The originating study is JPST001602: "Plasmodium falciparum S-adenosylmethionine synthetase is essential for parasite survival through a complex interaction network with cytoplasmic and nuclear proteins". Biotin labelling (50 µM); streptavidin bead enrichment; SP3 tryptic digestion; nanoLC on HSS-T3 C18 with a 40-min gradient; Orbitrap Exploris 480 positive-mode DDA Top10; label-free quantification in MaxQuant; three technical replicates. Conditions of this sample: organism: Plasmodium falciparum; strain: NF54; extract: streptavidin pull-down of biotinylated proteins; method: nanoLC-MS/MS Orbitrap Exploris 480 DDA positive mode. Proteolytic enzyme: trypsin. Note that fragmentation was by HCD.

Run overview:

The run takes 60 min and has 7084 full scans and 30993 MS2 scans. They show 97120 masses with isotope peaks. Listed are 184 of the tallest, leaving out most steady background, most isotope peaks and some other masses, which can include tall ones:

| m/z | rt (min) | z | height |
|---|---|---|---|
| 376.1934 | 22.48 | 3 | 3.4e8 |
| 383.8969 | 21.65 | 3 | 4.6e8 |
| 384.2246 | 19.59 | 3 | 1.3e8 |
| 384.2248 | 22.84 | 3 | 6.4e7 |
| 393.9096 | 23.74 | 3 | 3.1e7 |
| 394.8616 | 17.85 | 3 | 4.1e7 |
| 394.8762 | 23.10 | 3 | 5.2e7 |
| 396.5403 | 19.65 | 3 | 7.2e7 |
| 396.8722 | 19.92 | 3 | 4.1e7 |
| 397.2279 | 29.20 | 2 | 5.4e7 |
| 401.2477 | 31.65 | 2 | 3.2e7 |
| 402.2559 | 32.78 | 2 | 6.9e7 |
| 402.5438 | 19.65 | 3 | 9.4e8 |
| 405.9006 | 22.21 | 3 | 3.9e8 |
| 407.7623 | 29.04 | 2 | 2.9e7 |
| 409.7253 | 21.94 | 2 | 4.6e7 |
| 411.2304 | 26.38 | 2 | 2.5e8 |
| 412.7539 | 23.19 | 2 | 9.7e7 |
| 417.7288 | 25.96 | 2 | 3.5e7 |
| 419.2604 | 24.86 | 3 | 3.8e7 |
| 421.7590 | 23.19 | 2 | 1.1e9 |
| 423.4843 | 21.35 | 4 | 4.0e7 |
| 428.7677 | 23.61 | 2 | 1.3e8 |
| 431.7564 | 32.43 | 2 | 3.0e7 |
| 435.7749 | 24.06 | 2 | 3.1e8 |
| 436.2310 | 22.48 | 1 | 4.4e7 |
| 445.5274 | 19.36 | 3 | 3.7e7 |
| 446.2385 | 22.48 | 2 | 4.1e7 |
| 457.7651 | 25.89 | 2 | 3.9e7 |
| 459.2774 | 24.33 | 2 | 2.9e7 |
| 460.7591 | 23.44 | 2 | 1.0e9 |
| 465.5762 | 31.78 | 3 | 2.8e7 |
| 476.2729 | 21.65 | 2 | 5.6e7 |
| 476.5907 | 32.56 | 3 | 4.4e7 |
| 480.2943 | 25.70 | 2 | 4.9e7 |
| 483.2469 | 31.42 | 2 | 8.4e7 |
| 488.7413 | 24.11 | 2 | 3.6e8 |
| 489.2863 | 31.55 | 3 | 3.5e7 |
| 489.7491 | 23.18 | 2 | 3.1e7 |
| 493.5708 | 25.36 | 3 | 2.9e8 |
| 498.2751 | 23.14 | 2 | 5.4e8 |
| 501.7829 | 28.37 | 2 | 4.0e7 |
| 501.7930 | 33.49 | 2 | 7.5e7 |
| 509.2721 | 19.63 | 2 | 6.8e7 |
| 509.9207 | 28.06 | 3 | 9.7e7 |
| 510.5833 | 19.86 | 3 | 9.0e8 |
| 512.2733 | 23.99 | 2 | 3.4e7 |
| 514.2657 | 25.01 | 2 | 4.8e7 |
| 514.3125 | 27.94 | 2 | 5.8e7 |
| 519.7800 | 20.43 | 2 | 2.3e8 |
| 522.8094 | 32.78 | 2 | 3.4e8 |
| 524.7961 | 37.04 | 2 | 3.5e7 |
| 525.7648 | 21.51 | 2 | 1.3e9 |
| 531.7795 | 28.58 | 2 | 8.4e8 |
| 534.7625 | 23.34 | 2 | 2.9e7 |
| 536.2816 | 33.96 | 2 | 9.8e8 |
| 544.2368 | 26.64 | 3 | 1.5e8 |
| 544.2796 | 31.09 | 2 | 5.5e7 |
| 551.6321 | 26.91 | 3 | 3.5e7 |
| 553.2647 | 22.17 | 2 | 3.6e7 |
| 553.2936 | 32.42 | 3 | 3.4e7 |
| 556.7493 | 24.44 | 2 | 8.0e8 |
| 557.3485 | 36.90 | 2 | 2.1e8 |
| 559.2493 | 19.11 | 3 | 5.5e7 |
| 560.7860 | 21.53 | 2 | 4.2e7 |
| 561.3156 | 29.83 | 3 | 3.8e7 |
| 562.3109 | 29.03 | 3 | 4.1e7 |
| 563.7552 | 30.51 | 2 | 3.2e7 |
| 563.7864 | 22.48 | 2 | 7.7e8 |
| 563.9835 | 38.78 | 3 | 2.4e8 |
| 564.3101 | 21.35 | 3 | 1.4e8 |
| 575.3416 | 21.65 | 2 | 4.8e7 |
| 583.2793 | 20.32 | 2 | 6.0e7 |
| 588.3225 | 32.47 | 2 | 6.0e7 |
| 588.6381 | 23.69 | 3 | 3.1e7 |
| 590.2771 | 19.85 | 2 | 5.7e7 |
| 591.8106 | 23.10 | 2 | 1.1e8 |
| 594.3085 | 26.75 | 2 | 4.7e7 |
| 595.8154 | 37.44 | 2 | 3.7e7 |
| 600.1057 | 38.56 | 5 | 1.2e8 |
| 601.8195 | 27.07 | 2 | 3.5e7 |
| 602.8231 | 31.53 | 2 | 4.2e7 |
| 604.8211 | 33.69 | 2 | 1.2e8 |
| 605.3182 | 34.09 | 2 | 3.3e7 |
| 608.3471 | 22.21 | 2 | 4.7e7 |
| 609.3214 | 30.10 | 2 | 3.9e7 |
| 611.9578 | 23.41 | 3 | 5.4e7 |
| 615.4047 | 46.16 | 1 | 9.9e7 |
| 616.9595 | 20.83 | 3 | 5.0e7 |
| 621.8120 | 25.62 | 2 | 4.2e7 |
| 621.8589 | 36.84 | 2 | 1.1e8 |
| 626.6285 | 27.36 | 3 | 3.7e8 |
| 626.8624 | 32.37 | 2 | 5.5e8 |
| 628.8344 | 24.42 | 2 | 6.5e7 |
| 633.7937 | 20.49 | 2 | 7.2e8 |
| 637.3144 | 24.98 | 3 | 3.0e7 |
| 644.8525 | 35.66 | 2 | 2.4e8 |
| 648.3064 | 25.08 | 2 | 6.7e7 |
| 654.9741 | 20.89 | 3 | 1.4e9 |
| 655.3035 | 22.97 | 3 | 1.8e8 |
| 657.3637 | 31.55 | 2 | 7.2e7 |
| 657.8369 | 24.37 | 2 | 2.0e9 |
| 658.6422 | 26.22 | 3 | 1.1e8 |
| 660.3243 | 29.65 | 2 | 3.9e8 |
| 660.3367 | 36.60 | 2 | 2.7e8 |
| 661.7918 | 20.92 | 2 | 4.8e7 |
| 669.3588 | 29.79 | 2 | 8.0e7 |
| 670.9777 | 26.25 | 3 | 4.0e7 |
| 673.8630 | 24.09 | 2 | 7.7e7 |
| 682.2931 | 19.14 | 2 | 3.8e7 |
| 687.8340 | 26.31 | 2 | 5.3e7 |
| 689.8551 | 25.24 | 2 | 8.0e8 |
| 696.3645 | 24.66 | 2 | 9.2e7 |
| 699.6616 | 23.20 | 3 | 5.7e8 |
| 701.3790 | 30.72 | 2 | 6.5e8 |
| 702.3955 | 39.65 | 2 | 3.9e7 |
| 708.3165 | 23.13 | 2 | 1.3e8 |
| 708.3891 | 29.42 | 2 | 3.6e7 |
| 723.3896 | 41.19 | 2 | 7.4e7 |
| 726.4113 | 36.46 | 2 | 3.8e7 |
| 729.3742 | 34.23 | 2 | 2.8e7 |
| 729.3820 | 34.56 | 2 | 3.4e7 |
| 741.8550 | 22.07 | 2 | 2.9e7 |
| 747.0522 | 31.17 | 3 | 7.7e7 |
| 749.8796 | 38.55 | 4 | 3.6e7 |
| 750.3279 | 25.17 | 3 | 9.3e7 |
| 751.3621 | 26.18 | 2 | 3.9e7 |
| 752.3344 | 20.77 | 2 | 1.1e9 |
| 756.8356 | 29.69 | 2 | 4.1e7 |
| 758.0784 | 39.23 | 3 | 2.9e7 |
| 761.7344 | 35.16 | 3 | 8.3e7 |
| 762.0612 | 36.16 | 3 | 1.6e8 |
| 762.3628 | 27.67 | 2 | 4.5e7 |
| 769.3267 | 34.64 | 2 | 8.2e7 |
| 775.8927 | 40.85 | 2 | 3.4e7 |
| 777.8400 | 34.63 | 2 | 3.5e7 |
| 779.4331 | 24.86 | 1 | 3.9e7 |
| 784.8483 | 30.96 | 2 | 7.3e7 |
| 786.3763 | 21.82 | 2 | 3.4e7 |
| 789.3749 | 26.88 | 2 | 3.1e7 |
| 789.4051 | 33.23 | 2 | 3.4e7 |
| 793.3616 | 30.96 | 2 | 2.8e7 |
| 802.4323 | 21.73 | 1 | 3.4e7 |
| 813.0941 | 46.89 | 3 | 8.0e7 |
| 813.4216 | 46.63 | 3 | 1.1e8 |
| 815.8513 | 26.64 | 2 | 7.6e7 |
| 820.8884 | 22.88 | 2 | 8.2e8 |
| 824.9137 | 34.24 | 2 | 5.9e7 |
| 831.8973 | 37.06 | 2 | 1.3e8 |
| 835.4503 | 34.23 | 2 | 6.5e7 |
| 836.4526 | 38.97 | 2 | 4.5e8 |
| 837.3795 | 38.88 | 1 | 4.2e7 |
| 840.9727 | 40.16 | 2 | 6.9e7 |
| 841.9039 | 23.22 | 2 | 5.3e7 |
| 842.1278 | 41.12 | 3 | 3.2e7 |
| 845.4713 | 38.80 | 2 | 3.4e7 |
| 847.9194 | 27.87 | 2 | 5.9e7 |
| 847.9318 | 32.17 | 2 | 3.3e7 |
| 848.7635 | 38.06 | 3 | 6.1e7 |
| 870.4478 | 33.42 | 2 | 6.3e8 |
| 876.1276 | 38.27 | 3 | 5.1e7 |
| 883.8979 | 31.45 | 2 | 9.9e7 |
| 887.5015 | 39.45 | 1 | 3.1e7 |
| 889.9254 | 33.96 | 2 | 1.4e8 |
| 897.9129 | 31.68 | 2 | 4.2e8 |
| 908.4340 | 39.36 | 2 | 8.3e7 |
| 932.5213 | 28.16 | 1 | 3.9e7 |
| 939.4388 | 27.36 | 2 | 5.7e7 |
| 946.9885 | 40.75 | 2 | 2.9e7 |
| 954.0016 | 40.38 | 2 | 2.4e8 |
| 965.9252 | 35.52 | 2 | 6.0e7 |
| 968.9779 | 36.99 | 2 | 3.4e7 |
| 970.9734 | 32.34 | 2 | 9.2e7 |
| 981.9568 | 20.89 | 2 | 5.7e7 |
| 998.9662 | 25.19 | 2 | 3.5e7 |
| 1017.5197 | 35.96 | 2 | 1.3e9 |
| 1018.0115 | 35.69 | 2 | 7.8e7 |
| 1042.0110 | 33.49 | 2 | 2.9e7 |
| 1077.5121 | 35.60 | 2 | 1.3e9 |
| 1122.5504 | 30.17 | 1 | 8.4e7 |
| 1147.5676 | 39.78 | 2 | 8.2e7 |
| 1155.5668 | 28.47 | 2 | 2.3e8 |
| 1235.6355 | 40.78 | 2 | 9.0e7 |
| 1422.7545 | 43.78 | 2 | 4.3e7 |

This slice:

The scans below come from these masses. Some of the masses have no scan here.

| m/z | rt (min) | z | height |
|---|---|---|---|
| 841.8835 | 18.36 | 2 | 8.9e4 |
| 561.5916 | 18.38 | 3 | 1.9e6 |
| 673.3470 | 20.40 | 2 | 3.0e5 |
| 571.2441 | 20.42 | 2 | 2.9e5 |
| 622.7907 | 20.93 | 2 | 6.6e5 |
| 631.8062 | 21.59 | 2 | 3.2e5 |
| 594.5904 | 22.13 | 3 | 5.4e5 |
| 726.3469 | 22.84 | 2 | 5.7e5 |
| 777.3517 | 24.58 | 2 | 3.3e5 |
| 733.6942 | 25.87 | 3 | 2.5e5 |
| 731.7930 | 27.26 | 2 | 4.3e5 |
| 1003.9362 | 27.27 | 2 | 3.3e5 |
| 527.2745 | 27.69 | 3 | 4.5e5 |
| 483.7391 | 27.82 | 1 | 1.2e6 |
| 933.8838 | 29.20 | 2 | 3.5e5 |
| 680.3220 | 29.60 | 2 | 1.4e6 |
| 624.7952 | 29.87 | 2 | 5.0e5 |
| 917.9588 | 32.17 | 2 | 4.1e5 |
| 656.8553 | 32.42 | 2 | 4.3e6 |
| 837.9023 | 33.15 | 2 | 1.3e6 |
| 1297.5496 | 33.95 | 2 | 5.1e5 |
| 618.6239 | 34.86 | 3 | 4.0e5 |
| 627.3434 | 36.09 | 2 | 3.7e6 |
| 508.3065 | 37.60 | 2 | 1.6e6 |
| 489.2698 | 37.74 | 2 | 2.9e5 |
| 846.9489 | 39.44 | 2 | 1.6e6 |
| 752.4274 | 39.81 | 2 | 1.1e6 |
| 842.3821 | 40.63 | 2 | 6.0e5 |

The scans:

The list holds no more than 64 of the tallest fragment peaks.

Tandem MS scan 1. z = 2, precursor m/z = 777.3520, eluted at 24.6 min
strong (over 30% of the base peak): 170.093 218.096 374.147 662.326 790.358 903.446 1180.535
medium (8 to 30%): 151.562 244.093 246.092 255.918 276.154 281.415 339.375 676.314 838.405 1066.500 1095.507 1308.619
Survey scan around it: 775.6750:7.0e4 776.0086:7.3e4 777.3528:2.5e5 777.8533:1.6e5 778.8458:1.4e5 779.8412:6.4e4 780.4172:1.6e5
Peptide candidates:
1) NMQNYLNADDVEK, confident
Labelled peaks: {"y2+": 276.154, "y6+": 676.314, "y7+": 790.358, "y8+": 903.446, "y9+": 1066.500, "y10+": 1180.535, "y11+": 1308.619, "b2+": 246.092, "b3+": 374.147, "a2+": 218.096}

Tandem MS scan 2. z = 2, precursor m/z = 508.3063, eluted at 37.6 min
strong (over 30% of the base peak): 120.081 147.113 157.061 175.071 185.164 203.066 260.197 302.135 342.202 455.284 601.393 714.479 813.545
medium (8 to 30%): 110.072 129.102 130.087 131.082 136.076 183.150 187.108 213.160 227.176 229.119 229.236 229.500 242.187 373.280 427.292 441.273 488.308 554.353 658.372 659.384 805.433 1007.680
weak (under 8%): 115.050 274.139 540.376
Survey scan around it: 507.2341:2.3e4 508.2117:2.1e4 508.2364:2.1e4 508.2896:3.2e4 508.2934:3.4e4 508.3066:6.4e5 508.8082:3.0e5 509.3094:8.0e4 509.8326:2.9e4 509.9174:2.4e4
Peptide candidates:
1) SDVILDLIK, confident
Labelled peaks: {"y1+": 147.113, "y2+": 260.197, "y3+": 373.280, "y4+": 488.308, "y5+": 601.393, "y6+": 714.479, "y7+": 813.545, "b2+": 203.066, "b3+": 302.135, "y1-H2O+": 129.102, "y1-NH3+": 130.087, "y2-H2O+": 242.187, "a2+": 175.071, "a3+": 274.139, "internal VI-CO": 185.164, "internal VI": 213.160, "internal IL": 227.176, "internal LD": 229.119, "internal ILD": 342.202, "internal DVIL": 441.273, "internal ILDL": 455.284}

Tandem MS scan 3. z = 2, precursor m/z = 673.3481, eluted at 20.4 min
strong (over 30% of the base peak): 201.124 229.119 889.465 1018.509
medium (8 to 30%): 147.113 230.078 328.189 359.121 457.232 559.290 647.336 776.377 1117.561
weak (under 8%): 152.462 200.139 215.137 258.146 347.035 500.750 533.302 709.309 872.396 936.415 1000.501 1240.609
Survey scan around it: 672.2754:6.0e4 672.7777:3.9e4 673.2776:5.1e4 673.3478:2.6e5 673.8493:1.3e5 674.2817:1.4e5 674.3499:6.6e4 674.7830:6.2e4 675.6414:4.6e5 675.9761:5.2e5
Peptide candidates:
1) DIVEIENEKEK, confident
Labelled peaks: {"y1+": 147.113, "y4+": 533.302, "y5+": 647.336, "y6+": 776.377, "y7+": 889.465, "y8+": 1018.509, "y9+": 1117.561, "y9++": 559.290, "b2+": 229.119, "b3+": 328.189, "b4+": 457.232, "y2-H2O+": 258.146, "y8-H2O+": 1000.501, "y8-H2O++": 500.750, "a2+": 201.124}

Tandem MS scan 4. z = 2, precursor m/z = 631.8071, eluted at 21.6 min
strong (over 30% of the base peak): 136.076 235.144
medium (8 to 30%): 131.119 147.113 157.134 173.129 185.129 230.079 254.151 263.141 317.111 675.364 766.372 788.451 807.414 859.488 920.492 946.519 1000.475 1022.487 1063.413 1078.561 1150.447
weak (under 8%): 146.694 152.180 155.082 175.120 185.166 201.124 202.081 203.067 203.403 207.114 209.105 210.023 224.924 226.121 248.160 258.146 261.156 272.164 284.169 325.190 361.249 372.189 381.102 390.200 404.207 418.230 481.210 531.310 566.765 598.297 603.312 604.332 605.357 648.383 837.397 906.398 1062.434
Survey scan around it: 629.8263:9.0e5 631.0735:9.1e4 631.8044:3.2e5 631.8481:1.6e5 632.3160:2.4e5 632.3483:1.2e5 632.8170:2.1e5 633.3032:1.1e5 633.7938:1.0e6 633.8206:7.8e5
Peptide candidates:
1) YVYAYNVENK, confident
Labelled peaks: {"y1+": 147.113, "y2+": 261.156, "y3+": 390.200, "y5+": 603.312, "y6+": 766.372, "y8+": 1000.475, "b2+": 263.141, "y3-H2O+": 372.189, "a2+": 235.144, "immonium Y": 136.076}

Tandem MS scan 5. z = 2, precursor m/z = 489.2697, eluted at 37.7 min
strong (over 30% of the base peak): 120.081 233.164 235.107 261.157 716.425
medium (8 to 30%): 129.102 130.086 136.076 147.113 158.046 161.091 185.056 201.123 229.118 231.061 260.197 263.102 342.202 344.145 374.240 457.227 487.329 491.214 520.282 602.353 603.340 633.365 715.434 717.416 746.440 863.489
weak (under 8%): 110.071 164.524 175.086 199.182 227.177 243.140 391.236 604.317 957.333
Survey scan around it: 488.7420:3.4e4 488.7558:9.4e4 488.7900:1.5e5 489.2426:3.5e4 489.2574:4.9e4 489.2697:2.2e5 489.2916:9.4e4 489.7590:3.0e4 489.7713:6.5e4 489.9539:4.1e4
Peptide candidates:
1) DFLDLLNK, confident
Labelled peaks: {"y1+": 147.113, "y2+": 261.157, "y3+": 374.240, "y4+": 487.329, "y5+": 602.353, "y6+": 715.434, "b2+": 263.102, "b4+": 491.214, "y1-H2O+": 129.102, "y1-NH3+": 130.086, "a2+": 235.107, "internal LL-CO": 199.182, "internal LD-CO": 201.123, "internal LL": 227.177, "internal LD": 229.118, "internal LDL": 342.202, "immonium F": 120.081}

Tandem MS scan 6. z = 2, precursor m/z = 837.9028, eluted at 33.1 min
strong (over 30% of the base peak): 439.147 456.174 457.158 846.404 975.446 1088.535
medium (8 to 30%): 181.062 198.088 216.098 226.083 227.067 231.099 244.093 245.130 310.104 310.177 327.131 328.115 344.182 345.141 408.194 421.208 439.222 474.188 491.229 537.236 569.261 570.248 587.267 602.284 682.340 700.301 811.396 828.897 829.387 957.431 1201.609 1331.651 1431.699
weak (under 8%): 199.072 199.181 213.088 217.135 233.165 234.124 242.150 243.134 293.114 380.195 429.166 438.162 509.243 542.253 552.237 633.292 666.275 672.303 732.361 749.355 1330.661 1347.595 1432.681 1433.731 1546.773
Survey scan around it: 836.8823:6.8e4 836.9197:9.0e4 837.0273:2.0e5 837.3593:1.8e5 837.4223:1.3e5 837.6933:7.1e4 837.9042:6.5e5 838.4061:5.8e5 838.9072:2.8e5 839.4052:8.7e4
Peptide candidates:
1) QDTEIIEPFYEYK, confident
Labelled peaks: {"y2+": 310.177, "y3+": 439.222, "y4+": 602.284, "y5+": 749.355, "y6+": 846.404, "y7+": 975.446, "y8+": 1088.535, "y9+": 1201.609, "y10+": 1330.661, "y11+": 1431.699, "b2+": 244.093, "b3+": 345.141, "b4+": 474.188, "b5+": 587.267, "b7+": 829.387, "y3-H2O+": 421.208, "y7-H2O+": 957.431, "b2-H2O+": 226.083, "b2-NH3+": 227.067, "b3-H2O+": 327.131, "b3-NH3+": 328.115, "b4-H2O+": 456.174, "b4-NH3+": 457.158, "b5-H2O+": 569.261, "b5-NH3+": 570.248, "b6-H2O+": 682.340, "b7-H2O+": 811.396, "b11-H2O+": 1347.595, "a2+": 216.098, "precursor-H2O++": 828.897, "internal TE-H2O": 213.088, "internal PF-CO": 217.135, "internal TE": 231.099, "internal EI": 243.134, "internal PF": 245.130, "internal YE": 293.114, "internal TEI": 344.182, "internal PFY": 408.194, "internal EPFY": 537.236, "internal PFYEY": 700.301}

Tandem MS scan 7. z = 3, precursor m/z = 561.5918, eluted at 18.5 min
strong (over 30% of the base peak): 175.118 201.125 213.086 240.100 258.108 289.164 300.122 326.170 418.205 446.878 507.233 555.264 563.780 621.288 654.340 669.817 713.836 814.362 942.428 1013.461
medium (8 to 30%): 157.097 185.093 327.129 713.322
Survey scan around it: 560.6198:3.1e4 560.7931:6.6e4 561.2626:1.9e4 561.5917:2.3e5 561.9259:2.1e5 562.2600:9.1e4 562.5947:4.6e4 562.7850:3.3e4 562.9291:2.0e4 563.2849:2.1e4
Peptide candidates:
1) EQSPDIAQC[Carbamidomethyl]VHENR, confident
Labelled peaks: {"y1+": 175.118, "y2+": 289.164, "y3+": 418.205, "y4+": 555.264, "y5+": 654.340, "y6+": 814.362, "y7+": 942.428, "y8+": 1013.461, "y8++": 507.233, "y9++": 563.780, "y10++": 621.288, "y11++": 669.817, "y11+++": 446.878, "y12++": 713.322, "b2+": 258.108, "b2-H2O+": 240.100, "b3-H2O+": 327.129, "internal SP-CO": 157.097, "internal SP": 185.093, "internal PD": 213.086, "internal SPD": 300.122, "internal PDI": 326.170}

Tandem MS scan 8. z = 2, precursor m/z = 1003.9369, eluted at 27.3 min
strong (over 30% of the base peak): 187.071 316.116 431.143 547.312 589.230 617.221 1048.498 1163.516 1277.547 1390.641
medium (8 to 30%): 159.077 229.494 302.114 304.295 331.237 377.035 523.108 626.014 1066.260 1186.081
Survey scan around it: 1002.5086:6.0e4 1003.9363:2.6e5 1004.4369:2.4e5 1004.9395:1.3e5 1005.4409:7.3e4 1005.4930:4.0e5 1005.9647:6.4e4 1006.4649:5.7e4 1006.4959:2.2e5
Peptide candidates:
1) DAEDWLNN[Deamidated]NSNADSEALK, fairly confident
Labelled peaks: {"y3+": 331.237, "y5+": 547.312, "y10+": 1048.498, "y11+": 1163.516, "y12+": 1277.547, "y13+": 1390.641, "b2+": 187.071, "b3+": 316.116, "b4+": 431.143, "b5+": 617.221, "a2+": 159.077, "a5+": 589.230, "internal DW": 302.114}

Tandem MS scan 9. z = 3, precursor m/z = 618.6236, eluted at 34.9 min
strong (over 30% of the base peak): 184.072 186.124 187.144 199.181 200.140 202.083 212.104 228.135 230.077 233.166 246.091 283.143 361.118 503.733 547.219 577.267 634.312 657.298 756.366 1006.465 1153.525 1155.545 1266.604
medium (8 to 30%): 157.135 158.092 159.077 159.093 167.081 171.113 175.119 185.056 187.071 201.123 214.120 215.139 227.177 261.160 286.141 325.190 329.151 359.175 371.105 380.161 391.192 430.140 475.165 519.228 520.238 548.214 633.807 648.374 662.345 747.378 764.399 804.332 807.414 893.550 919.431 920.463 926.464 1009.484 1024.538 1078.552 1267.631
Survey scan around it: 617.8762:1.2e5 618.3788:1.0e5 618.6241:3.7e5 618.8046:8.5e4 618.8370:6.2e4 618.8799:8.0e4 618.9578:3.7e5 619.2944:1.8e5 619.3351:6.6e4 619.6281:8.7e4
Peptide candidates:
1) NDMNIIFSYVHESER, confident
Labelled peaks: {"y1+": 175.119, "y3+": 391.192, "y4+": 520.238, "y5+": 657.298, "y5++": 329.151, "y6+": 756.366, "y7+": 919.431, "y8+": 1006.465, "y8++": 503.733, "y9+": 1153.525, "y9++": 577.267, "y10+": 1266.604, "y10++": 633.807, "y12++": 747.378, "b2+": 230.077, "b3+": 361.118, "b4+": 475.165, "y1-NH3+": 158.092, "a2+": 202.083, "internal II-CO": 199.181, "internal NI-CO": 200.140, "internal II": 227.177, "internal NI": 228.135, "internal IF-CO": 233.166, "internal MN": 246.091, "internal IF": 261.160, "internal MNI": 359.175, "y10++ isotope": 634.312}

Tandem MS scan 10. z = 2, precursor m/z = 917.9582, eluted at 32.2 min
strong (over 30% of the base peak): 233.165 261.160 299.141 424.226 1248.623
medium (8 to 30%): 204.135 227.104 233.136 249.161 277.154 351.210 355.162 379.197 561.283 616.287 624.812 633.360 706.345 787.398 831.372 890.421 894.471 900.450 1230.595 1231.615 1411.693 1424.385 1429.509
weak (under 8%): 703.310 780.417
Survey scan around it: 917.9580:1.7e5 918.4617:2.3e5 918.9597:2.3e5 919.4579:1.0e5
Peptide candidates:
1) FIYYPEQNFSQTIGK, confident
Labelled peaks: {"y2+": 204.135, "y6+": 633.360, "y7+": 780.417, "y8+": 894.471, "y11+": 1248.623, "y11++": 624.812, "y12+": 1411.693, "y12++": 706.345, "b2+": 261.160, "b3+": 424.226, "y11-H2O+": 1230.595, "y11-NH3+": 1231.615, "a2+": 233.165, "internal PE": 227.104, "internal IY-CO": 249.161, "internal IY": 277.154, "internal PEQ": 355.162, "internal PEQNFS": 703.310}

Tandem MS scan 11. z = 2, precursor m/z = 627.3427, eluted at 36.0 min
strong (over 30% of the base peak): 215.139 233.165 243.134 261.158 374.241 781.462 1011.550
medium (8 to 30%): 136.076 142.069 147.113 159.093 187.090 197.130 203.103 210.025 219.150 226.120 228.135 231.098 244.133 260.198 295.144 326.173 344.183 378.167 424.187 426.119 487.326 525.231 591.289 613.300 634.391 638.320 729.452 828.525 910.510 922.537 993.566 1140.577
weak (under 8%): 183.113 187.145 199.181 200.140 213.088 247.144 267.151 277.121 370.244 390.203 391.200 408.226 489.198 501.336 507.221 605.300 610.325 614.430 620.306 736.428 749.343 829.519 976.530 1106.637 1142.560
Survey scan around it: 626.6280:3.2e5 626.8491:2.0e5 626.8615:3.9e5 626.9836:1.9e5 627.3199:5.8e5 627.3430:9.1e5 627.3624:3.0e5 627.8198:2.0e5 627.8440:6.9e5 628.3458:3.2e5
Peptide candidates:
1) LETEFFILNK, confident
Labelled peaks: {"y1+": 147.113, "y2+": 261.158, "y3+": 374.241, "y4+": 487.326, "y5+": 634.391, "y6+": 781.462, "y7+": 910.510, "y8+": 1011.550, "y9+": 1140.577, "b2+": 243.134, "b3+": 344.183, "y2-NH3+": 244.133, "b3-H2O+": 326.173, "b6-H2O+": 749.343, "a2+": 215.139, "internal LN-CO": 200.140, "internal ET-CO": 203.103, "internal ET-H2O": 213.088, "internal LN": 228.135, "internal ET": 231.098, "internal FF-CO": 267.151, "internal EF": 277.121, "internal FF": 295.144, "internal TEF": 378.167, "internal FFI": 408.226, "internal EFF": 424.187}

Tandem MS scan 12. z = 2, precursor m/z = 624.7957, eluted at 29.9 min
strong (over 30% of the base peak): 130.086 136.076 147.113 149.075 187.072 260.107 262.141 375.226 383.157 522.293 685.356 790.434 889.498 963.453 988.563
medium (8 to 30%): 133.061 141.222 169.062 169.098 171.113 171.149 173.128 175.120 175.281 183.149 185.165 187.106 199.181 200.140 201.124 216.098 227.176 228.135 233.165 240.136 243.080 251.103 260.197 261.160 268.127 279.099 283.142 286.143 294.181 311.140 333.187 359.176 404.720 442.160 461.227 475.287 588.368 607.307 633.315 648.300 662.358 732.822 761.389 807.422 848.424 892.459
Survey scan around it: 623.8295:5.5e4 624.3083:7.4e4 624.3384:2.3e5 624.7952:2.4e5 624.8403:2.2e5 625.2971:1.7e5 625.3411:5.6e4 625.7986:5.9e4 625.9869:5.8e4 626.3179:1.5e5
Peptide candidates:
1) EGVDYYFIDK, confident
Labelled peaks: {"y1+": 147.113, "y2+": 262.141, "y3+": 375.226, "y4+": 522.293, "y5+": 685.356, "y6+": 848.424, "y7+": 963.453, "b2+": 187.072, "b3+": 286.143, "y1-NH3+": 130.086, "b2-H2O+": 169.062, "b3-H2O+": 268.127, "b4-H2O+": 383.157, "internal DYY": 442.160, "immonium Y": 136.076}

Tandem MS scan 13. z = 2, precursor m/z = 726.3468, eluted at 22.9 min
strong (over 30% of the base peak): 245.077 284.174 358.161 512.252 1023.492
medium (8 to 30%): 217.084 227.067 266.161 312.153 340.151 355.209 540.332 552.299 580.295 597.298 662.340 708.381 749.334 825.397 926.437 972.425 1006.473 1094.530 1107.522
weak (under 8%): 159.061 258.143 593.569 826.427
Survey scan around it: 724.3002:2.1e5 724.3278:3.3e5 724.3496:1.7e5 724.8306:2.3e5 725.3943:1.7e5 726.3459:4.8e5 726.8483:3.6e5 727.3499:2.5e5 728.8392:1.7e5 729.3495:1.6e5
Peptide candidates:
1) EDIAPTYC[Carbamidomethyl]NLQK, confident
Labelled peaks: {"y6+": 825.397, "y7+": 926.437, "y8+": 1023.492, "y8++": 512.252, "y9+": 1094.530, "b2+": 245.077, "b3+": 358.161, "y2-NH3+": 258.143, "y8-NH3+": 1006.473, "b2-H2O+": 227.067, "b3-H2O+": 340.151, "a2+": 217.084, "internal PTYC[Carbamidomethyl]NL": 749.334}

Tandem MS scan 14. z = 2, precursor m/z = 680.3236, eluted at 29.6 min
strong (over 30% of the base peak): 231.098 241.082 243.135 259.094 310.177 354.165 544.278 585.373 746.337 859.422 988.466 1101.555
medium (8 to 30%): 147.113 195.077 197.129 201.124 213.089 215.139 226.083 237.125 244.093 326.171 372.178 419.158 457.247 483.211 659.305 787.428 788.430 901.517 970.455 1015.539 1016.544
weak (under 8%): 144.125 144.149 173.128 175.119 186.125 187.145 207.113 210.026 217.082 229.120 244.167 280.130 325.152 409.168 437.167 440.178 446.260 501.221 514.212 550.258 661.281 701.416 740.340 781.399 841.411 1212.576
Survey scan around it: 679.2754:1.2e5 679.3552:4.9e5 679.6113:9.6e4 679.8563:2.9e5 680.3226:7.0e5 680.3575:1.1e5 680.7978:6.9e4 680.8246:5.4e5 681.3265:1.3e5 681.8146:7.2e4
Peptide candidates:
1) EELEISDSFYK, confident
Labelled peaks: {"y1+": 147.113, "y2+": 310.177, "y3+": 457.247, "y4+": 544.278, "y5+": 659.305, "y6+": 746.337, "y7+": 859.422, "y8+": 988.466, "y9+": 1101.555, "b2+": 259.094, "b3+": 372.178, "b4+": 501.221, "y7-H2O+": 841.411, "y8-H2O+": 970.455, "y10-H2O+": 1212.576, "b2-H2O+": 241.082, "b3-H2O+": 354.165, "b4-H2O+": 483.211, "a2+": 231.098, "internal IS-CO": 173.128, "internal IS": 201.124, "internal EL-CO": 215.139, "internal EL": 243.135, "internal SDSF": 437.167}

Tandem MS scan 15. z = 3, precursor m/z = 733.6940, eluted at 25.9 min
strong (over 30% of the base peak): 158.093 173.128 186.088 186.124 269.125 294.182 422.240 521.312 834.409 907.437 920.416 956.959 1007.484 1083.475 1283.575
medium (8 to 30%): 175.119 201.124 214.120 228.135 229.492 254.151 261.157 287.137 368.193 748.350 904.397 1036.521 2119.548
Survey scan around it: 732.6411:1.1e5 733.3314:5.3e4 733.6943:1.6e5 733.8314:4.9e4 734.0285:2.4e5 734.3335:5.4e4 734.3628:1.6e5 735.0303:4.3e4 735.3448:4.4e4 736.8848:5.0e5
Peptide candidates:
1) NATVEQYNKDDESAIVQFK, fairly confident
Labelled peaks: {"y2+": 294.182, "y3+": 422.240, "y4+": 521.312, "y4++": 261.157, "y9+": 1036.521, "y15++": 907.437, "y16++": 956.959, "y17++": 1007.484, "b2+": 186.088, "b3+": 287.137, "b8+": 920.416, "y14-NH3++": 834.409, "b3-H2O+": 269.125, "b4-H2O+": 368.193, "a2+": 158.093, "internal TV-CO": 173.128, "internal TV": 201.124, "internal VQ": 228.135}

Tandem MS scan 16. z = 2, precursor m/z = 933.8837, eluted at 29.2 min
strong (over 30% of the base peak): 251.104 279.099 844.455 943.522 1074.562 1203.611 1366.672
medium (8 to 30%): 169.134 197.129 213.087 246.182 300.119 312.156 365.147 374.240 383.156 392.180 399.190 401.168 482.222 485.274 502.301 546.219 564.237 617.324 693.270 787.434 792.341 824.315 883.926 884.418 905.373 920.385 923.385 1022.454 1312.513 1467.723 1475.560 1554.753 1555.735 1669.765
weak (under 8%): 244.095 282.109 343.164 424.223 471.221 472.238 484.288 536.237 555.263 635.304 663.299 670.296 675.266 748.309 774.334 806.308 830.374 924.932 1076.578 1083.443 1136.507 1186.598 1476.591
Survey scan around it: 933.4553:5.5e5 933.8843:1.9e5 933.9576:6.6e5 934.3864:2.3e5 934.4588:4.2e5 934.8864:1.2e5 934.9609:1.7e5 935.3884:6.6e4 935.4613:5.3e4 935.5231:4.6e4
Peptide candidates:
1) DYLYNDYSYDMNYK, fairly confident
Labelled peaks: {"y3+": 424.223, "y4+": 555.263, "y5+": 670.296, "y7+": 920.385, "y8+": 1083.443, "y11+": 1475.560, "b2+": 279.099, "b3+": 392.180, "b10+": 1312.513, "a2+": 251.104}
Probable second peptide in the scan: VPDSTYEMVGGLDQQVK/2 at m/z 933.46, with b2+ 197.129, y2+ 246.182, b3+ 312.156, y3+ 374.240, b4+ 399.190, y4+ 502.301, y5+ 617.324, b6+ 663.299, y7+ 787.434, b7+ 792.341, y8+ 844.455, b8+ 923.385, y9+ 943.522, b9+ 1022.454, y10+ 1074.562, y11+ 1203.611, y12+ 1366.672, y13+ 1467.723, y14+ 1554.753

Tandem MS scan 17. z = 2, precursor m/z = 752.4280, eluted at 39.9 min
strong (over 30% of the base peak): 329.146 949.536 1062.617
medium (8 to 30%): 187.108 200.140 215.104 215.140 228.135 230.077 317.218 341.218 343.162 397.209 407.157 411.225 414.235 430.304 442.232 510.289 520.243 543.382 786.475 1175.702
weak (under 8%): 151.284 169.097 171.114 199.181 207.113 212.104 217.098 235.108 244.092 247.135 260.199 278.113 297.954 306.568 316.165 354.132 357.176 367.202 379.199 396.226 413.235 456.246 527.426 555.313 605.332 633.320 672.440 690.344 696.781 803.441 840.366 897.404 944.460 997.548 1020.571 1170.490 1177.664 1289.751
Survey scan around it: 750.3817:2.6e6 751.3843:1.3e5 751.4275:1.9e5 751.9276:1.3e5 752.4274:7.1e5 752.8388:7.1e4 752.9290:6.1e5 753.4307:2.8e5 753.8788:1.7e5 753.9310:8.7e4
Peptide candidates:
1) VDNLIYNEILGIK, confident
Labelled peaks: {"y2+": 260.199, "y3+": 317.218, "y4+": 430.304, "y5+": 543.382, "y6+": 672.440, "y7+": 786.475, "y8+": 949.536, "y9+": 1062.617, "y10+": 1175.702, "y11+": 1289.751, "b2+": 215.104, "b3+": 329.146, "b4+": 442.232, "b5+": 555.313, "a2+": 187.108, "a4+": 414.235, "internal LG": 171.114, "internal NL-CO": 200.140, "internal NL": 228.135, "internal DN": 230.077, "internal NE": 244.092, "internal YN": 278.113, "internal NLI": 341.218, "internal DNL": 343.162, "internal NEI": 357.176, "internal YNE": 407.157, "internal DNLI": 456.246, "internal IYNE": 520.243}

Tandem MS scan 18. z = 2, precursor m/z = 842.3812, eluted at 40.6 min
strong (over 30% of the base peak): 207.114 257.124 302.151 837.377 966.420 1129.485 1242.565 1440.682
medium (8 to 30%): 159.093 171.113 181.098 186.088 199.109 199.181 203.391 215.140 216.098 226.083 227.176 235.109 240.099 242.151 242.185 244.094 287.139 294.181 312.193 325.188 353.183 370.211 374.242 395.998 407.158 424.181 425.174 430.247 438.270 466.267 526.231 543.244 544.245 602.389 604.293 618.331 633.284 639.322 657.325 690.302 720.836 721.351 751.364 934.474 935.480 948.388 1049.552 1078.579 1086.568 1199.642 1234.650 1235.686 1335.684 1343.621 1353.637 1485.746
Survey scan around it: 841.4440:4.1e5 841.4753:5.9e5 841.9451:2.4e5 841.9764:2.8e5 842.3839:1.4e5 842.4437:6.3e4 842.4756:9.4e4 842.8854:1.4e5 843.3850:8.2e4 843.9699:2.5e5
Peptide candidates: no reliable match

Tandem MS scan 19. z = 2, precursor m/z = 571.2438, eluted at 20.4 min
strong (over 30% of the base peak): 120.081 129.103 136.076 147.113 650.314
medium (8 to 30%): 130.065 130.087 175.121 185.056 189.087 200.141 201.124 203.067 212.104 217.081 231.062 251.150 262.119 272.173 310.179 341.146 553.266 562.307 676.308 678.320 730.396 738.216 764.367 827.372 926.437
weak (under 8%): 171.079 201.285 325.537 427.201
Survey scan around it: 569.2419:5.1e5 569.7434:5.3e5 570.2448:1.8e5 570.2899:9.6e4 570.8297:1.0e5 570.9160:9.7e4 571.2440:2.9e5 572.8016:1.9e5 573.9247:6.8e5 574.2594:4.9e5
Peptide candidates:
1) DDFNPNEYK, confident
Labelled peaks: {"y1+": 147.113, "y2+": 310.179, "y4+": 553.266, "y5+": 650.314, "y6+": 764.367, "b2+": 231.062, "y1-H2O+": 129.103, "y1-NH3+": 130.087, "a2+": 203.067, "internal NP": 212.104, "internal FN": 262.119, "internal PNE": 341.146, "immonium F": 120.081, "immonium Y": 136.076}

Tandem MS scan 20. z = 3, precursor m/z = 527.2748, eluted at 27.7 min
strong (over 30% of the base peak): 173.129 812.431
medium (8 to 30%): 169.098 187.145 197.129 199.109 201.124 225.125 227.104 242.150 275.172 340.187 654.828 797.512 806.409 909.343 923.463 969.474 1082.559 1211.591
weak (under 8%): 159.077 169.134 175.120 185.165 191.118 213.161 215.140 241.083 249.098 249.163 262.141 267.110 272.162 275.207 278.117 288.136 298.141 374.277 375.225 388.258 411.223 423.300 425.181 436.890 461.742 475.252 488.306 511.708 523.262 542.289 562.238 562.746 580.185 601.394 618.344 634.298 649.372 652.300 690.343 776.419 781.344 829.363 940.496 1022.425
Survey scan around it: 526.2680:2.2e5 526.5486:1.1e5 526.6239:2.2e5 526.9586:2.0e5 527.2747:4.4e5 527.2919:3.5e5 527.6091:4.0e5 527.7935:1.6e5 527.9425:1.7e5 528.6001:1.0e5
Peptide candidates:
1) SIAPELYGMDEVKK, confident
Labelled peaks: {"y2+": 275.207, "y3+": 374.277, "y5+": 618.344, "y7+": 806.409, "y8+": 969.474, "y9+": 1082.559, "y10+": 1211.591, "y11++": 654.828, "y11+++": 436.890, "y12++": 690.343, "b2+": 201.124, "b3+": 272.162, "a2+": 173.129, "internal APE": 298.141, "internal PEL": 340.187, "internal IAPE": 411.223}
Probable second peptide in the scan: LQYNFIGAK/2 at m/z 527.29, with b2+ 242.150, y3+ 275.172, y4+ 388.258, y6+ 649.372, y7+ 812.431, y8+ 940.496

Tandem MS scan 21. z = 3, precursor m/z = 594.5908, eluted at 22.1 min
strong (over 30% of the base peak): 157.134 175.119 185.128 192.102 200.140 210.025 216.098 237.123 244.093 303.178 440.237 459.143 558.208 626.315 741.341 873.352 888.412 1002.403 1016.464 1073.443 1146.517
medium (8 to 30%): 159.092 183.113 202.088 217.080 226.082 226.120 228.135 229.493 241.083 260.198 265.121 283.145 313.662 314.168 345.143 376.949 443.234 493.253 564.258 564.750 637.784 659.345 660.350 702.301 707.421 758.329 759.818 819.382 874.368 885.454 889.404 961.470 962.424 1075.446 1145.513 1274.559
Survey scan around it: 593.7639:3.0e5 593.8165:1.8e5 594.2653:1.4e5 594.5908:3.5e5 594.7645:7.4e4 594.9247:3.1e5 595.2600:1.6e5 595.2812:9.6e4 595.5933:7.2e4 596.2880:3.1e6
Peptide candidates:
1) YTNEEEQFDWHQR, confident
Labelled peaks: {"y1+": 175.119, "y2+": 303.178, "y3+": 440.237, "y4+": 626.315, "y4++": 313.662, "y5+": 741.341, "y6+": 888.412, "y7+": 1016.464, "y8+": 1145.513, "y9+": 1274.559, "y9++": 637.784, "y10++": 702.301, "b2+": 265.121, "y8-H2O++": 564.258, "y8-NH3++": 564.750, "a2+": 237.123, "internal TNE": 345.143, "immonium W": 159.092, "y8+ isotope": 1146.517}

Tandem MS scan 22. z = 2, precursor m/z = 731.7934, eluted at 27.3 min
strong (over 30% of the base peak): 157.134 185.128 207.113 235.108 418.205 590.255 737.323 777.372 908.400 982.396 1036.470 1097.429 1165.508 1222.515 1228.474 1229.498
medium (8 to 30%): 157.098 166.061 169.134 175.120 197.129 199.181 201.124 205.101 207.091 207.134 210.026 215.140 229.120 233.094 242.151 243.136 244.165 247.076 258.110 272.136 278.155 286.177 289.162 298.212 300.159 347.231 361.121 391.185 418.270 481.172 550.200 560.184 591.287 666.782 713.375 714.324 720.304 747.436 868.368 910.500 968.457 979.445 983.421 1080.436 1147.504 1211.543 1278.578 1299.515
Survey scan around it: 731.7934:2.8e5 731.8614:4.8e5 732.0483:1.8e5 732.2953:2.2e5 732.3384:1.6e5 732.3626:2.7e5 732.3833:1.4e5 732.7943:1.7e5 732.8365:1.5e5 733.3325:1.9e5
Peptide candidates:
1) YAMDNMFGDENR, confident
Labelled peaks: {"y1+": 175.120, "y2+": 289.162, "y3+": 418.205, "y5+": 590.255, "y6+": 737.323, "y7+": 868.368, "y8+": 982.396, "y9+": 1097.429, "y10+": 1228.474, "y11+": 1299.515, "b2+": 235.108, "b4+": 481.172, "y2-NH3+": 272.136, "y6-NH3+": 720.304, "a2+": 207.113, "internal MDN": 361.121}
Probable second peptide in the scan: ALIEGAMGESIDEK/2 at m/z 731.86, with b2+ 185.128, b3+ 298.212, y3+ 391.185, y8+ 908.400, y9+ 979.445, y10+ 1036.470, y11+ 1165.508

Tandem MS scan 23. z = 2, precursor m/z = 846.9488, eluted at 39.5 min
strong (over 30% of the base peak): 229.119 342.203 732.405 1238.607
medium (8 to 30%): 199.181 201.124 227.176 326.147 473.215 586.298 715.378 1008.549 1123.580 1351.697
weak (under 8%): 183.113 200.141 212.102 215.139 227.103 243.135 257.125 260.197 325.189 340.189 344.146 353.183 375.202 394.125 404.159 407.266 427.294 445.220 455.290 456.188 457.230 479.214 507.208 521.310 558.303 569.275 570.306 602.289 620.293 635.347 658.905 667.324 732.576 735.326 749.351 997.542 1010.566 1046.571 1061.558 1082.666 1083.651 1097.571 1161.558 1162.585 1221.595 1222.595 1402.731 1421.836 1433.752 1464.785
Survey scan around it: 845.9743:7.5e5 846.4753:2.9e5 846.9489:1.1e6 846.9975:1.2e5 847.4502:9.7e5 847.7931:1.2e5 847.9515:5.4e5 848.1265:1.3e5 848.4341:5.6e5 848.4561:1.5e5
Peptide candidates:
1) VELIDDYLPNNFIK, confident
Labelled peaks: {"y2+": 260.197, "y3+": 407.266, "y4+": 521.310, "y5+": 635.347, "y6+": 732.405, "y8+": 1008.549, "y9+": 1123.580, "y10+": 1238.607, "y11+": 1351.697, "y12+": 1464.785, "b2+": 229.119, "b3+": 342.203, "b4+": 455.290, "y6-NH3+": 715.378, "b6-H2O+": 667.324, "a2+": 201.124, "a4+": 427.294, "internal LI-CO": 199.181, "internal PN": 212.102, "internal EL-CO": 215.139, "internal LI": 227.176, "internal EL": 243.135, "internal LPN": 325.189, "internal PNN": 326.147, "internal IDD": 344.146, "internal NFI": 375.202, "internal DDY": 394.125, "internal LIDD": 457.230, "internal PNNF": 473.215, "internal IDDY": 507.208, "internal PNNFI": 586.298}

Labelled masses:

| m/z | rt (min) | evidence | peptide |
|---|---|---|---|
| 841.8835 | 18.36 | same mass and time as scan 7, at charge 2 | EQSPDIAQC[Carbamidomethyl]VHENR |
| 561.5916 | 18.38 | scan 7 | EQSPDIAQC[Carbamidomethyl]VHENR |
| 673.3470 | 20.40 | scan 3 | DIVEIENEKEK |
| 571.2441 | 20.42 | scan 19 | DDFNPNEYK |
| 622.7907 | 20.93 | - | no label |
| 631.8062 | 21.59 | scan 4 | YVYAYNVENK |
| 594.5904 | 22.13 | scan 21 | YTNEEEQFDWHQR |
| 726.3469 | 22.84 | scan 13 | EDIAPTYC[Carbamidomethyl]NLQK |
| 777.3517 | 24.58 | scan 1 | NMQNYLNADDVEK |
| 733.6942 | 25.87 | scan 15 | NATVEQYNKDDESAIVQFK |
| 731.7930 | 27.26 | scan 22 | YAMDNMFGDENR |
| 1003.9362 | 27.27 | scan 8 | DAEDWLNN[Deamidated]NSNADSEALK |
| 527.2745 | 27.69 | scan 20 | SIAPELYGMDEVKK |
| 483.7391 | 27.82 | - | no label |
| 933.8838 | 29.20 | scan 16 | DYLYNDYSYDMNYK |
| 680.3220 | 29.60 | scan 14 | EELEISDSFYK |
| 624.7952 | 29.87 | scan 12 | EGVDYYFIDK |
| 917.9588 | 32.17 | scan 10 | FIYYPEQNFSQTIGK |
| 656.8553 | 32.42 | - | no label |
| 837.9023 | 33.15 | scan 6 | QDTEIIEPFYEYK |
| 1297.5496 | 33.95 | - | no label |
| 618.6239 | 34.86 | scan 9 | NDMNIIFSYVHESER |
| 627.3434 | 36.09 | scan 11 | LETEFFILNK |
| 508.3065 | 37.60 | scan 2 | SDVILDLIK |
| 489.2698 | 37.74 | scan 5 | DFLDLLNK |
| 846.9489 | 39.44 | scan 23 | VELIDDYLPNNFIK |
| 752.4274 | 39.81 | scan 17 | VDNLIYNEILGIK |
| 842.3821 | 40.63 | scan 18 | no label |